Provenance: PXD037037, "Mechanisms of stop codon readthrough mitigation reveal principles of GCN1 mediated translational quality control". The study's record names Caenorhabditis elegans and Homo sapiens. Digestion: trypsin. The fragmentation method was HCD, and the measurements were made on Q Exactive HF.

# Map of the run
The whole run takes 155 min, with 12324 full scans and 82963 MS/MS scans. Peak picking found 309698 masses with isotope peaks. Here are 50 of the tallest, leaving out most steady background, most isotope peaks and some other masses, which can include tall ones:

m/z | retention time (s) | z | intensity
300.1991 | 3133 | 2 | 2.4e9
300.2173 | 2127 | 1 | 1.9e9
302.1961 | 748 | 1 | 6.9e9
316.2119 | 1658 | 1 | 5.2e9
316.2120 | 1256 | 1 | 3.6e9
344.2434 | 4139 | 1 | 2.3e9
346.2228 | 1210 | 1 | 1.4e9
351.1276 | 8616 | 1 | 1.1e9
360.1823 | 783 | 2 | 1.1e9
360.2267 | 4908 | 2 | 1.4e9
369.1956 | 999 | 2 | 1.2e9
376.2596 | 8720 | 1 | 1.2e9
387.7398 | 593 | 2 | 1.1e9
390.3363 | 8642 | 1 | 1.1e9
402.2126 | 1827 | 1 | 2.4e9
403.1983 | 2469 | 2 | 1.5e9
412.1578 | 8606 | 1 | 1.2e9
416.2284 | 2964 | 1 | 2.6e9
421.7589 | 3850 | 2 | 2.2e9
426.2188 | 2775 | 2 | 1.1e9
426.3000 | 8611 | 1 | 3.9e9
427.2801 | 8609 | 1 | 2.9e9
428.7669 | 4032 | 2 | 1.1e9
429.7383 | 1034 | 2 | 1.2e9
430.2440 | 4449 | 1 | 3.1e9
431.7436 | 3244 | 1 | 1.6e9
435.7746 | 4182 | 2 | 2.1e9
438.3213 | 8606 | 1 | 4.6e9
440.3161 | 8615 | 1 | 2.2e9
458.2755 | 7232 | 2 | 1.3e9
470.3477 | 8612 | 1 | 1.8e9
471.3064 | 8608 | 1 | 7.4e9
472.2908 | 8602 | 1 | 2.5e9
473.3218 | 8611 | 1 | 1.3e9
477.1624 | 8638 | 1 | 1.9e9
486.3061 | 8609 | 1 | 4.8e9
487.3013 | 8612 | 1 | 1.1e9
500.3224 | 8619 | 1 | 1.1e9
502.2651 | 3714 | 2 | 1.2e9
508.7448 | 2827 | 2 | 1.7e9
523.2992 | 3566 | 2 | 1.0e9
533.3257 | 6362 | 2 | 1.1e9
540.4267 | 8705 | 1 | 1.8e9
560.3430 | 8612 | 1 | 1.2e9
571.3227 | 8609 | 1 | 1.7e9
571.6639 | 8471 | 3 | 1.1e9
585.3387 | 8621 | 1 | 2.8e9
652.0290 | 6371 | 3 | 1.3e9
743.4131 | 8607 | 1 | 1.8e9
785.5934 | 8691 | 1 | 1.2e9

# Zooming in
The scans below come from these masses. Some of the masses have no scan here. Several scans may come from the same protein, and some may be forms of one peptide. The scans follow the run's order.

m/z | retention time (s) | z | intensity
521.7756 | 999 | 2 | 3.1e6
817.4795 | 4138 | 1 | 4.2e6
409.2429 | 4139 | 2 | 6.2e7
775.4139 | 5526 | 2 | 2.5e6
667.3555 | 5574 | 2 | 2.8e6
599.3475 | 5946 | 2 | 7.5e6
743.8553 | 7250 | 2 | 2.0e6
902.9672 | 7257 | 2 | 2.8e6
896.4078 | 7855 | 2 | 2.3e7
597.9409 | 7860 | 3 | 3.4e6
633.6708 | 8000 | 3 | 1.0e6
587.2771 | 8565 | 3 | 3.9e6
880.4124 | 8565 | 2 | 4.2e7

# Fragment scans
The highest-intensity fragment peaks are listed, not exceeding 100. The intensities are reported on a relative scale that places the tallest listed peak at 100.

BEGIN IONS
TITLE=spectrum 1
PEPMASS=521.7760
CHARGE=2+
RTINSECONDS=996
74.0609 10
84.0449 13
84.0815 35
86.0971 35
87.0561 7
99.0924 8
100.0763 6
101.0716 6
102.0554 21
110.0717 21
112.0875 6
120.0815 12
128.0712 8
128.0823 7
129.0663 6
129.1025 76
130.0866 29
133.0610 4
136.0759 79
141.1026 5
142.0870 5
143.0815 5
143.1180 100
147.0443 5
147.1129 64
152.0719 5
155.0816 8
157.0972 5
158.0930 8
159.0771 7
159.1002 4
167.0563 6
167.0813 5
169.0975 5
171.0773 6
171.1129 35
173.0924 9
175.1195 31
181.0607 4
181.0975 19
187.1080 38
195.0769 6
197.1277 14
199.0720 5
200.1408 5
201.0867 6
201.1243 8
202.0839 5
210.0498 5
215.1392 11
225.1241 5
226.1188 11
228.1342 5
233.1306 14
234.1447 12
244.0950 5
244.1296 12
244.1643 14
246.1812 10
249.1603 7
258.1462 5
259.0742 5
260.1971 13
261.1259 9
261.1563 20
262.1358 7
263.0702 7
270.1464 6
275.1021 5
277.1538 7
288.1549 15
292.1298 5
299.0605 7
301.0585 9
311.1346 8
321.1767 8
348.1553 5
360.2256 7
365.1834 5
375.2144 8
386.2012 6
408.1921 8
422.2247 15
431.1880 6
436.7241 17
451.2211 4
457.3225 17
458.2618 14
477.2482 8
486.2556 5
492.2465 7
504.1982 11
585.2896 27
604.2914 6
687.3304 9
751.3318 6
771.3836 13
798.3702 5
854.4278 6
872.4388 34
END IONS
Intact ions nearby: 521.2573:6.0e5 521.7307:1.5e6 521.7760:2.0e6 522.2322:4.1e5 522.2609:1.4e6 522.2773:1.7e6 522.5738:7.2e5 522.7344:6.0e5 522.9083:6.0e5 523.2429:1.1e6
Annotated peaks: 143.1180 (a2), 136.0759 (imm Y), 129.1025 (y1-18), 147.1129 (y1), 84.0815 (imm K-17), 171.1129 (b2), 872.4388 (y7), 130.0866 (y1-17), 585.2896 (y5), 436.7241 (y7^2), 422.2247 (y4), 458.2618 (b4), 244.1643 (a3), 771.3836 (y6), 234.1447 (y2), 74.0609 (imm T), 477.2482 (y8-18^2), 321.1767 (y3), 386.2012 (y6^2), 854.4278 (y7-18), 486.2556 (y8^2), 451.2211 (TK[Carboxymethyl]Y internal)
Candidate sequences:
1) AVTK[Carboxymethyl]YTSSK - likely, 75%
From: Probable histone H2B 3 (his-41, Q27484) (or a close relative), if the peptide is right

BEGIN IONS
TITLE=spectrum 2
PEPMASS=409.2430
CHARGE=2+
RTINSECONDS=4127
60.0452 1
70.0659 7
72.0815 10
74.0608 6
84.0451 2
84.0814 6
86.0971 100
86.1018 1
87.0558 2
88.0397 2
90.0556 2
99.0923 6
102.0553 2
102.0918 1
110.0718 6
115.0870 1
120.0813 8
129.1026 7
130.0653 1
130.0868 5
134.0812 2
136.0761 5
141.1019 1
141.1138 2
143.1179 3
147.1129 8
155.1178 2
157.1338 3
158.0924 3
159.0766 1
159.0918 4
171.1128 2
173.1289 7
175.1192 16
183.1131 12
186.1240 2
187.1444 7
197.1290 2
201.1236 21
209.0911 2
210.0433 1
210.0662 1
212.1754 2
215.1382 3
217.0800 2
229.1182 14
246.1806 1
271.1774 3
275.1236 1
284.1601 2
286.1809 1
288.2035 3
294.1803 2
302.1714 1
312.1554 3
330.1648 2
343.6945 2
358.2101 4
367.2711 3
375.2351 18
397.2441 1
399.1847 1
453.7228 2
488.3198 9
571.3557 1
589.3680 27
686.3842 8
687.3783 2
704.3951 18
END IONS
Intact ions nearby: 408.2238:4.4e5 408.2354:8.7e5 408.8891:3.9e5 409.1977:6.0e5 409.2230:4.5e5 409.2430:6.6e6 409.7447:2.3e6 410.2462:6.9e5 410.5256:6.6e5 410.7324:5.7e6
Annotated peaks: 86.0971 (imm L/I), 589.3680 (y5), 201.1236 (a2), 704.3951 (y6), 375.2351 (y3), 175.1192 (y1), 229.1182 (b2), 488.3198 (y4), 686.3842 (y6-18), 187.1444 (TL-28 internal), 74.0608 (imm T), 358.2101 (y3-17), 158.0924 (y1-17), 215.1382 (TL internal), 288.2035 (y2), 312.1554 (b3-18), 271.1774 (y2-17), 88.0397 (imm D), 330.1648 (b3), 197.1290 (TL-18 internal), 217.0800 (DT internal), 343.6945 (y6-18^2), 302.1714 (a3), 571.3557 (y5-18), 286.1809 (y5-18^2), 60.0452 (imm S)
Candidate sequences:
1) LDTLSIR - probable, 90%
2) IDTLSIR - unlikely, 5%
These differ only by I and L, which have the same mass.
From: Probable small nuclear ribonucleoprotein Sm D1 (snr-3, Q10013)

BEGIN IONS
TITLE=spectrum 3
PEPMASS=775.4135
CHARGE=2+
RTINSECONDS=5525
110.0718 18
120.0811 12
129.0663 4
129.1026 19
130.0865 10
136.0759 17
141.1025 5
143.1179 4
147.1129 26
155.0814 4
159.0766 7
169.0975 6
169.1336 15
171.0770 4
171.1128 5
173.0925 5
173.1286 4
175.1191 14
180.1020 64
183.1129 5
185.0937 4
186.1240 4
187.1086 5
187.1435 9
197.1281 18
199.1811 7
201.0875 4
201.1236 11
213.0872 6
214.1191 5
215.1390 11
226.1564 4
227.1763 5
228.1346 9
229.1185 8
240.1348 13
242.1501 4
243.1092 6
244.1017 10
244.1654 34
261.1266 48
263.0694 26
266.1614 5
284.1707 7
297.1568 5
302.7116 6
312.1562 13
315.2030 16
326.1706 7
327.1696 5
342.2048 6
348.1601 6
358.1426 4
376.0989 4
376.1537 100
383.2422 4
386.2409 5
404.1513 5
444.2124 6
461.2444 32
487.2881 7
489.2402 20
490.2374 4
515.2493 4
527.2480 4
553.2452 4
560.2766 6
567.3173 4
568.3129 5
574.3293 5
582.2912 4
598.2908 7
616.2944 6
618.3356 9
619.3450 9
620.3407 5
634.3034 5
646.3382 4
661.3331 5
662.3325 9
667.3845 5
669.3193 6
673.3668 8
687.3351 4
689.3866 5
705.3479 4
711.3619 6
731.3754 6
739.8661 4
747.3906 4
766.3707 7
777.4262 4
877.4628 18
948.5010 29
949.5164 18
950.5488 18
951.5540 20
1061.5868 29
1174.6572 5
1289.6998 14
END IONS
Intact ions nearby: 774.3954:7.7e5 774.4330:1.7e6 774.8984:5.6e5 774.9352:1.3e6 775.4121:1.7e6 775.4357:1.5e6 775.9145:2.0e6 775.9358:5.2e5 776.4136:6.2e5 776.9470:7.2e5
Annotated peaks: 376.1537 (b3), 261.1266 (b2), 244.1654 (y2), 461.2444 (a4), 948.5010 (y10), 1061.5868 (y11), 147.1129 (y1), 489.2402 (b4), 129.1026 (y1-18), 877.4628 (y9), 197.1281 (b2-64), 315.2030 (y3), 1289.6998 (y13), 240.1348 (AAP internal), 312.1562 (b3-64), 130.0865 (y1-17), 673.3668 (b6), 487.2881 (y5), 348.1601 (a3), 342.2048 (DIL internal), 386.2409 (y4), 1174.6572 (y12), 689.3866 (y7), 226.1564 (y2-18), 358.1426 (b3-18)
Candidate sequences:
1) LM[Oxidation]DILATSTTTAAPK - confident, 99%
From: Dynein light intermediate chain (dli-1, G5ED34)

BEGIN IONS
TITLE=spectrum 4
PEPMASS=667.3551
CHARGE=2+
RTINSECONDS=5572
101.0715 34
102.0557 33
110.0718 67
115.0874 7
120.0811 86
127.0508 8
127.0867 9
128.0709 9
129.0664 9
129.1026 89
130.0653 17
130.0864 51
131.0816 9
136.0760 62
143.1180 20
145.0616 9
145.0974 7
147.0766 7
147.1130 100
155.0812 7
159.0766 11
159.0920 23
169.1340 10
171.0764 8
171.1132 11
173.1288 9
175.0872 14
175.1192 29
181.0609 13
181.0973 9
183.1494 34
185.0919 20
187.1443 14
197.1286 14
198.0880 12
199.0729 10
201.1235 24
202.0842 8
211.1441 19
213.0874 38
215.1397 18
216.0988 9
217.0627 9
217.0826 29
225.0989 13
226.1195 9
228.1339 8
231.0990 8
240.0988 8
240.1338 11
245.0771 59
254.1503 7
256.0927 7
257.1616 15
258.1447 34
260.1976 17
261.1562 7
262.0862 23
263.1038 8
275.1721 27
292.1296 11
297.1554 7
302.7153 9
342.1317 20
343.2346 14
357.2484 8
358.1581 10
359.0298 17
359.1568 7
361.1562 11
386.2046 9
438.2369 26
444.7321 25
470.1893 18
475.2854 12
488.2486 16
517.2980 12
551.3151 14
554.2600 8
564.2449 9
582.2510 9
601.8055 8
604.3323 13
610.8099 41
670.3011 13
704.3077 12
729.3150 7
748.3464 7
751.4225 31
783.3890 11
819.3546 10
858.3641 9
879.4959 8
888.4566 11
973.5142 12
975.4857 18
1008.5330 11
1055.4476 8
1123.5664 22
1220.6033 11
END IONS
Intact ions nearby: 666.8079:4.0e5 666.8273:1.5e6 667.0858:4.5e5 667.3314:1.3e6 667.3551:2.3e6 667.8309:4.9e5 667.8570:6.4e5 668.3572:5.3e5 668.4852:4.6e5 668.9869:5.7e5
Annotated peaks: 147.1130 (y1), 129.1026 (y1-18), 136.0760 (imm Y), 130.0864 (y1-17), 610.8099 (y10^2), 101.0715 (imm Q), 258.1447 (y2-17), 183.1494 (a2), 102.0557 (imm E), 751.4225 (y6), 275.1721 (y2), 438.2369 (y3), 1123.5664 (y9), 342.1317 (PDE internal), 211.1441 (b2), 470.1893 (PDEQ internal), 257.1616 (y2-18), 551.3151 (y4), 670.3011 (b6), 783.3890 (b7), 1008.5330 (y8), 1220.6033 (y10), 879.4959 (y7), 601.8055 (y10-18^2)
Candidate sequences:
1) LPDEQSLLYQK - confident, 99%
From: Tetraspanin-21 (tsp-21, Q5WRN1)
Looks chimeric with: DELSHFESQLK, 2+, precursor 666.83. Ions: 245.0771 (b2), 260.1976 (y2), 358.1581 (b3), 475.2854 (y4), 582.2510 (b5), 604.3323 (y5), 729.3150 (b6), 858.3641 (b7), 888.4566 (y7), 975.4857 (y8)

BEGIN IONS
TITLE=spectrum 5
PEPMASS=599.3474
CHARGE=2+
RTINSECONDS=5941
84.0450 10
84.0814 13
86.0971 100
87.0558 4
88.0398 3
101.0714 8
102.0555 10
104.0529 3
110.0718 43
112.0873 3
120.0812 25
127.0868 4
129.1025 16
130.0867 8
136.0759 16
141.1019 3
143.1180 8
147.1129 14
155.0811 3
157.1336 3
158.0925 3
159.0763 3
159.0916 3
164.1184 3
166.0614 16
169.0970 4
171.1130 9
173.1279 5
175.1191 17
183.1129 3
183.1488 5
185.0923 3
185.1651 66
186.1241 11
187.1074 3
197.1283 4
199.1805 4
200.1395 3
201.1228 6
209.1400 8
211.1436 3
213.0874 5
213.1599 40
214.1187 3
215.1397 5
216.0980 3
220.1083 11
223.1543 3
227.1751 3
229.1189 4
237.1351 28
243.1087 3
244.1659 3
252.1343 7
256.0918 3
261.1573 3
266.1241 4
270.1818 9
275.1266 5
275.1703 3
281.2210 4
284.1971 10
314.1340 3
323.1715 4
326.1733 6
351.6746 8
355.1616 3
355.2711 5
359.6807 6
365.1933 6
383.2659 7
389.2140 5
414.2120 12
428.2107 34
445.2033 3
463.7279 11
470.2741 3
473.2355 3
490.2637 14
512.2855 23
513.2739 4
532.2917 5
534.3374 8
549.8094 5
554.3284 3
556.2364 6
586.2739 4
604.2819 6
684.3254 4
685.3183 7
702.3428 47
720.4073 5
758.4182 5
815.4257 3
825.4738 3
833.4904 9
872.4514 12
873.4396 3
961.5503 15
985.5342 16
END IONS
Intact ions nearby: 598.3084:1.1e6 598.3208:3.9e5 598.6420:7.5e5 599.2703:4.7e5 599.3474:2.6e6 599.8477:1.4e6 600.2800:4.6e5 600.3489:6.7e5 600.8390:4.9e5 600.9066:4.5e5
Annotated peaks: 86.0971 (imm L/I), 185.1651 (a2), 702.3428 (y6), 213.1599 (b2), 428.2107 (y8-17^2), 129.1025 (y1-18), 985.5342 (y9), 147.1129 (y1), 490.2637 (y4), 84.0814 (imm K-17), 872.4514 (y8), 284.1971 (LGL internal), 84.0450 (imm Q-17), 171.1130 (LG internal), 270.1818 (VLG internal), 143.1180 (LG-28 internal), 130.0867 (y1-17), 101.0714 (imm Q), 351.6746 (y6^2), 383.2659 (b4), 685.3183 (y6-17), 556.2364 (PDTNQ internal), 326.1733 (LPD internal), 389.2140 (y3), 355.2711 (a4), 183.1488 (LP-28 internal), 213.0874 (PD internal), 684.3254 (y6-18), 87.0558 (imm N), 211.1436 (LP internal), 473.2355 (y4-17), 815.4257 (y7), 275.1703 (y2), 88.0398 (imm D), 216.0980 (TN internal), 314.1340 (PDT internal), 185.0923 (PD-28 internal), 243.1087 (NQ internal)
Candidate sequences:
1) IVLGLPDTNQK - confident, 99%
From: Uncharacterized protein T27F2.1 (T27F2.1, Q22836)

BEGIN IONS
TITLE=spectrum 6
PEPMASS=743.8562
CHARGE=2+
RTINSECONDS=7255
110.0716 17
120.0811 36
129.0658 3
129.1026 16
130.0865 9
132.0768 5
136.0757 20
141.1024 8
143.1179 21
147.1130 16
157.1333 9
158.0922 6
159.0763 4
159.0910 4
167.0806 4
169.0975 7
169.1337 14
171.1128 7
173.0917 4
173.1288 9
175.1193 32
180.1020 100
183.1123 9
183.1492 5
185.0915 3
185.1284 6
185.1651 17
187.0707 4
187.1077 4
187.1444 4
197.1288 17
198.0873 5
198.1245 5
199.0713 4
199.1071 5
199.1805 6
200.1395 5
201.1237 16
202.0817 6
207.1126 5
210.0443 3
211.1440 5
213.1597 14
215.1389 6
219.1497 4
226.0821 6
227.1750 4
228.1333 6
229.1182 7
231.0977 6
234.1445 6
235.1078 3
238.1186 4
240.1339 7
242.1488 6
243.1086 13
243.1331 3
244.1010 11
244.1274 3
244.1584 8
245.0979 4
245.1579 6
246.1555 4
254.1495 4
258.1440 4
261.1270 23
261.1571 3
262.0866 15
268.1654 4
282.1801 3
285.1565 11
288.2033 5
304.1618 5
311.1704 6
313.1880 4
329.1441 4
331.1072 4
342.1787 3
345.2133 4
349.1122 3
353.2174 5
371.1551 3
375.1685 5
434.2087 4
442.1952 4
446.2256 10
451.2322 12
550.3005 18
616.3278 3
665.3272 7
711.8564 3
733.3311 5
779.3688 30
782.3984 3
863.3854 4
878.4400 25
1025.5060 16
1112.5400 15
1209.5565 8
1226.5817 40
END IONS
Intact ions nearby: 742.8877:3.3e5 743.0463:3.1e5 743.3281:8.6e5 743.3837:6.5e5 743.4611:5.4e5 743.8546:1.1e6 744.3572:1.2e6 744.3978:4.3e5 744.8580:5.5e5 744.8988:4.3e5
Annotated peaks: 1226.5817 (y10), 120.0811 (imm F), 175.1193 (y1), 779.3688 (y6), 878.4400 (y7), 261.1270 (b2), 550.3005 (y4), 197.1288 (b2-64), 1025.5060 (y8), 1112.5400 (y9), 451.2322 (y3), 1209.5565 (y10-17), 665.3272 (y5), 311.1704 (b3-64), 158.0922 (y1-17), 375.1685 (b3), 304.1618 (y2), 329.1441 (VND internal), 434.2087 (y3-17), 711.8564 (prec-64^2)
Candidate sequences:
1) IM[Oxidation]NSFVNDVFER - confident, 99%
From: Probable histone H2B 3 (his-41, Q27484) (or a close relative)

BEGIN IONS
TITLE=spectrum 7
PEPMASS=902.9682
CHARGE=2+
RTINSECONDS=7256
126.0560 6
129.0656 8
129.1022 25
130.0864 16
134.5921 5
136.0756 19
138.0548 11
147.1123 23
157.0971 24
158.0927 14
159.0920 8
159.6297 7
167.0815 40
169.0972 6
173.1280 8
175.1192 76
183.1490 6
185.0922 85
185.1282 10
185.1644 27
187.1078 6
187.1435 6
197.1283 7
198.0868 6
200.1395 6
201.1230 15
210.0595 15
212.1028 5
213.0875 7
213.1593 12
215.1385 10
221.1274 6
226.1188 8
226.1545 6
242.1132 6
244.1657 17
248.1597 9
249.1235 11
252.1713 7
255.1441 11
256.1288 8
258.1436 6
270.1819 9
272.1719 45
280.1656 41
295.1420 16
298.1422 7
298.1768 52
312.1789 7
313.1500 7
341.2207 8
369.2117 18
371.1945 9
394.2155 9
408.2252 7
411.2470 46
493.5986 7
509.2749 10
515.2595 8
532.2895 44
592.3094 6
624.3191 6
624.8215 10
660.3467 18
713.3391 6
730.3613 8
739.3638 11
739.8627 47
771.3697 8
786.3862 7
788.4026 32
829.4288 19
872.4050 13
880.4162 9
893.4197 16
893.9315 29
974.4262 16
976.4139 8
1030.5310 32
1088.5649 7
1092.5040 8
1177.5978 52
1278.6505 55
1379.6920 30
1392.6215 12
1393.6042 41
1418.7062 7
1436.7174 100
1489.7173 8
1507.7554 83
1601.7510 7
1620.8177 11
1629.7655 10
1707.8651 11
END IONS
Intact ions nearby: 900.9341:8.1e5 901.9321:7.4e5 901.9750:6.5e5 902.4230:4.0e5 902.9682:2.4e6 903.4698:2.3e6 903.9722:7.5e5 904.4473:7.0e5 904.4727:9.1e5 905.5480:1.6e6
Annotated peaks: no ion series assigned
Candidate sequences: no confident match

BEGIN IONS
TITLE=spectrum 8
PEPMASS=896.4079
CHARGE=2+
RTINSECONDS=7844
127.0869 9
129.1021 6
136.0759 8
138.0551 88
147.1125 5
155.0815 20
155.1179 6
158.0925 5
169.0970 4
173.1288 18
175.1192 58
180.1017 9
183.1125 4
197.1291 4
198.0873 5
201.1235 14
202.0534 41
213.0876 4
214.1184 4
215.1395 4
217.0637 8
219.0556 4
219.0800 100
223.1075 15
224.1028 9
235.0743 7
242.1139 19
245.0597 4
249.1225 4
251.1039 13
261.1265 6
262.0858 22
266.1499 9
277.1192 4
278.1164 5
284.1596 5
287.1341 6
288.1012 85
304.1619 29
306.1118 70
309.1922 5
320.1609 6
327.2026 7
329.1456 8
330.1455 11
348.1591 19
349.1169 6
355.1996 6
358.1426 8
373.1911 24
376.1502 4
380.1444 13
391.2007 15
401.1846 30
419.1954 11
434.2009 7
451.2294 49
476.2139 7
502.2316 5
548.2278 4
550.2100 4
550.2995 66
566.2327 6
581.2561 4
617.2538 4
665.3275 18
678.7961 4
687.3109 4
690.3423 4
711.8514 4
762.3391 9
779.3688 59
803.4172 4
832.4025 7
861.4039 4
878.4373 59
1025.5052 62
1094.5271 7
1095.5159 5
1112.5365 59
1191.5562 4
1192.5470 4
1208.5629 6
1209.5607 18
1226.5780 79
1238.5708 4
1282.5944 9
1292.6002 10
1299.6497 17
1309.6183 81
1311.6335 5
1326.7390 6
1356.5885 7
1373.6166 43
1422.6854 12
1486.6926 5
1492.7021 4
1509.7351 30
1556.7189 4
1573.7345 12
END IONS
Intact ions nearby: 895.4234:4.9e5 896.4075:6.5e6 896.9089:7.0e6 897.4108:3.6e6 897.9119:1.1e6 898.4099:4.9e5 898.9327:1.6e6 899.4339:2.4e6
Against scan 6, this peptide measures about 305.10 Da heavier. Recurring here: scan 6's y3, y4, y5, y6, y7, y8, y9 and y10. Shifted by that mass: that scan's b2 to 566.2327 (b5 here).
Annotated peaks: 219.0800 (b2), 288.1012 (b3-18), 1309.6183 (y11-64), 1226.5780 (y10), 306.1118 (b3), 550.2995 (y4), 1025.5052 (y8), 1112.5365 (y9), 779.3688 (y6), 878.4373 (y7), 175.1192 (y1), 451.2294 (y3), 1373.6166 (y11), 1509.7351 (y13-64), 401.1846 (b4-18), 304.1619 (y2), 262.0858 (M[Oxidation]N internal), 155.0815 (b2-64), 348.1591 (M[Oxidation]SI internal), 242.1139 (b3-64), 1209.5607 (y10-17), 665.3275 (y5), 173.1288 (SI-28 internal), 391.2007 (a4), 201.1235 (SI internal), 1573.7345 (y13), 419.1954 (b4), 330.1455 (M[Oxidation]SI-18 internal), 762.3391 (y6-17), 329.1456 (VND internal), 217.0637 (M[Oxidation]S-18 internal), 434.2009 (y3-17), 1094.5271 (y9-18), 1356.5885 (y11-17), 235.0743 (M[Oxidation]S internal), 476.2139 (FVND internal), 1208.5629 (y10-18), 349.1169 (M[Oxidation]NS internal), 261.1265 (IM[Oxidation] internal), 287.1341 (y2-17), 566.2327 (b5), 355.1996 (b4-64), 158.0925 (y1-17), 1486.6926 (y12), 278.1164 (a3), 1095.5159 (y9-17), 502.2316 (b5-64), 249.1225 (FE-28 internal), 1556.7189 (y13-17), 277.1192 (FE internal), 214.1184 (VN internal), 678.7961 (y11-17^2), 861.4039 (y7-17), 687.3109 (y11^2), 183.1125 (SI-18 internal)
Candidate sequences:
1) AM[Oxidation]SIM[Oxidation]NSFVNDVFER - confident, 99%
From: Probable histone H2B 3 (his-41, Q27484) (or a close relative)

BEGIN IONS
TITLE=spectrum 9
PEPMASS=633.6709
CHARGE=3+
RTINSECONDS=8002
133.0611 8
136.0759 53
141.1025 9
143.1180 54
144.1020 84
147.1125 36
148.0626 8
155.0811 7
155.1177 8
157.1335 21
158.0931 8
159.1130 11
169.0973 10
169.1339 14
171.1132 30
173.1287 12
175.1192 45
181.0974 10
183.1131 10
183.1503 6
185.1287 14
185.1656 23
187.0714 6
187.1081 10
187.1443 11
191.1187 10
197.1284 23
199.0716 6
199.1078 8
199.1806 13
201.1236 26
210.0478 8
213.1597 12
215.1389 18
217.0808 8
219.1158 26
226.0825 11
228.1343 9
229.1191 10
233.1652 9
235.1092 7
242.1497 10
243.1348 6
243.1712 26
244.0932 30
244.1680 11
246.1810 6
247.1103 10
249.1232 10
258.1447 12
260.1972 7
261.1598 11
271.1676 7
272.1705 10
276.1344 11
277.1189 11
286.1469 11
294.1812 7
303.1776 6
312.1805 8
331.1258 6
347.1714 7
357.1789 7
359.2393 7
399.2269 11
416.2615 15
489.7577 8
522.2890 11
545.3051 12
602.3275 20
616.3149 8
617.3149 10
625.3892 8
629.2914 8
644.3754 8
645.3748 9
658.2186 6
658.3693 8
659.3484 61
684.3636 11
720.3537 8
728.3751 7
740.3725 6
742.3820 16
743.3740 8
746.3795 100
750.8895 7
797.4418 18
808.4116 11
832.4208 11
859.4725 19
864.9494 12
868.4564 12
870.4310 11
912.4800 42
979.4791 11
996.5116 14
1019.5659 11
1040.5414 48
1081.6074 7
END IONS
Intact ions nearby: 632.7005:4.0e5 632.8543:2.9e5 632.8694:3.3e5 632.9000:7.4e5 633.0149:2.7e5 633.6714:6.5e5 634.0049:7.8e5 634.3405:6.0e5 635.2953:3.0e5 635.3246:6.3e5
Annotated peaks: 746.3795 (y7), 659.3484 (y6), 143.1180 (a2), 1040.5414 (b9), 175.1192 (y1), 912.4800 (b8), 171.1132 (b2), 244.0932 (GGE internal), 602.3275 (y5), 859.4725 (y8), 742.3820 (b14^2), 416.2615 (y3), 545.3051 (y4), 864.9494 (y15^2), 258.1447 (LSG internal), 286.1469 (y2-17), 399.2269 (b4), 684.3636 (b6), 226.0825 (GGE-18 internal), 808.4116 (y14^2), 158.0931 (y1-17), 728.3751 (y7-18), 357.1789 (IDQ internal), 750.8895 (y13^2), 303.1776 (y2), 331.1258 (SGGE internal)
Candidate sequences:
1) GLLDREIDQLSGGELQR - confident, 99%
From: ABC transporter, class E (abce-1, Q9U2K8)

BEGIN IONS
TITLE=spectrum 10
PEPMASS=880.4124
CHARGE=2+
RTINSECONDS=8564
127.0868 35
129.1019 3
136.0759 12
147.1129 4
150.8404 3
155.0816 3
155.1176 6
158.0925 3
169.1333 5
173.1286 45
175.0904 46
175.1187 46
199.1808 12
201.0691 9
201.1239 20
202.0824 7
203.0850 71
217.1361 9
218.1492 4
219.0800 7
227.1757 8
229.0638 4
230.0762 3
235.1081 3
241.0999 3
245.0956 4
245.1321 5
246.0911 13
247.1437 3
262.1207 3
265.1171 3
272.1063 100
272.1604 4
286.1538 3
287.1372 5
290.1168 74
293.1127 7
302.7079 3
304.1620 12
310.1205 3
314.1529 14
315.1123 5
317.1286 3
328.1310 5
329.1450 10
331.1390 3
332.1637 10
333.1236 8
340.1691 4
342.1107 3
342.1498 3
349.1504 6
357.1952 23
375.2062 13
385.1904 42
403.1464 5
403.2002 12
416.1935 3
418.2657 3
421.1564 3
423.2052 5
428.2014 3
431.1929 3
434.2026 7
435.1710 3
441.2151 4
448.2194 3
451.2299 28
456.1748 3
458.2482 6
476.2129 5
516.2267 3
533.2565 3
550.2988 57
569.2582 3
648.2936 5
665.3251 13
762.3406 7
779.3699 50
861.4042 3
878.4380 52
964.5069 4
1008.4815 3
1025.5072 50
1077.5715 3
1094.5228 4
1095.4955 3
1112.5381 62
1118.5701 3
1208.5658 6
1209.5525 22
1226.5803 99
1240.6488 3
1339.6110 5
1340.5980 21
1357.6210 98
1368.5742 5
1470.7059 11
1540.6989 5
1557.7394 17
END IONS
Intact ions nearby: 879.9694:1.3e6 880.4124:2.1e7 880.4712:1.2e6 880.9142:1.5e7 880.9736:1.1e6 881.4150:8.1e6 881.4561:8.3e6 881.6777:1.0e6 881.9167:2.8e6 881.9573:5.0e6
Compared with scan 8, this peptide measures about 31.99 Da lighter. Recurring here: scan 8's y3, y4, y5, y6, y7, y8, y9 and y10.
Annotated peaks: 272.1063 (b3-18), 1226.5803 (y10), 1357.6210 (y11), 290.1168 (b3), 203.0850 (b2), 1112.5381 (y9), 550.2988 (y4), 878.4380 (y7), 1025.5072 (y8), 779.3699 (y6), 175.0904 (a2), 175.1187 (y1), 173.1286 (SI-28 internal), 385.1904 (b4-18), 451.2299 (y3), 1209.5525 (y10-17), 1340.5980 (y11-17), 201.1239 (SI internal), 1557.7394 (y13), 314.1529 (MSI-18 internal), 246.0911 (MN internal), 375.2062 (a4), 665.3251 (y5), 304.1620 (y2), 403.2002 (b4), 1470.7059 (y12), 332.1637 (MSI internal), 329.1450 (VND internal), 217.1361 (IM-28 internal), 201.0691 (MS-18 internal), 333.1236 (MNS internal), 434.2026 (y3-17), 762.3406 (y6-17), 202.0824 (NS internal), 219.0800 (MS internal), 349.1504 (NSF internal), 1208.5658 (y10-18), 245.1321 (IM internal), 287.1372 (y2-17), 1339.6110 (y11-18), 1540.6989 (y13-17), 476.2129 (FVND internal), 315.1123 (MNS-18 internal), 1094.5228 (y9-18), 516.2267 (b5-18), 861.4042 (y7-17), 448.2194 (NSFV internal), 158.0925 (y1-17), 247.1437 (FV internal), 235.1081 (SF internal), 230.0762 (ND internal), 1095.4955 (b10), 331.1390 (NSF-18 internal), 262.1207 (a3), 1008.4815 (y8-17), 286.1538 (y2-18)
Candidate sequences:
1) AMSIMNSFVNDVFER - confident, 99%
From: Probable histone H2B 3 (his-41, Q27484) (or a close relative)

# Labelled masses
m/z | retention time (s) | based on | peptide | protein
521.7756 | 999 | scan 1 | AVTK[Carboxymethyl]YTSSK (uncertain) | his-41 (or a close relative), if the peptide is right
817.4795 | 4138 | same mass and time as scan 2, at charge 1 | LDTLSIR | snr-3
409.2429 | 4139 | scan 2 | LDTLSIR | snr-3
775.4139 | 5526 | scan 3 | LM[Oxidation]DILATSTTTAAPK | dli-1
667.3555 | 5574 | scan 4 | LPDEQSLLYQK | tsp-21
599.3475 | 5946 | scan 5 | IVLGLPDTNQK | T27F2.1
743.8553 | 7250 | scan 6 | IM[Oxidation]NSFVNDVFER | his-41 (or a close relative)
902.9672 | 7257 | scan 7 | unknown | -
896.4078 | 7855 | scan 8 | AM[Oxidation]SIM[Oxidation]NSFVNDVFER | his-41 (or a close relative)
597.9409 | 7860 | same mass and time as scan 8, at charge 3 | AM[Oxidation]SIM[Oxidation]NSFVNDVFER | his-41 (or a close relative)
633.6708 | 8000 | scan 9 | GLLDREIDQLSGGELQR | abce-1
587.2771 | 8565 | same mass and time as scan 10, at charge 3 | AMSIMNSFVNDVFER | his-41 (or a close relative)
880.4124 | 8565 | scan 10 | AMSIMNSFVNDVFER | his-41 (or a close relative)

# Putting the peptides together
- Scans 6, 8 and 10: 2 peptides of Probable histone H2B 3 (his-41, Q27484). These scans cover residues 56-70 of its 123 residues. Each could also come from a close relative. Scan 1 may belong here too.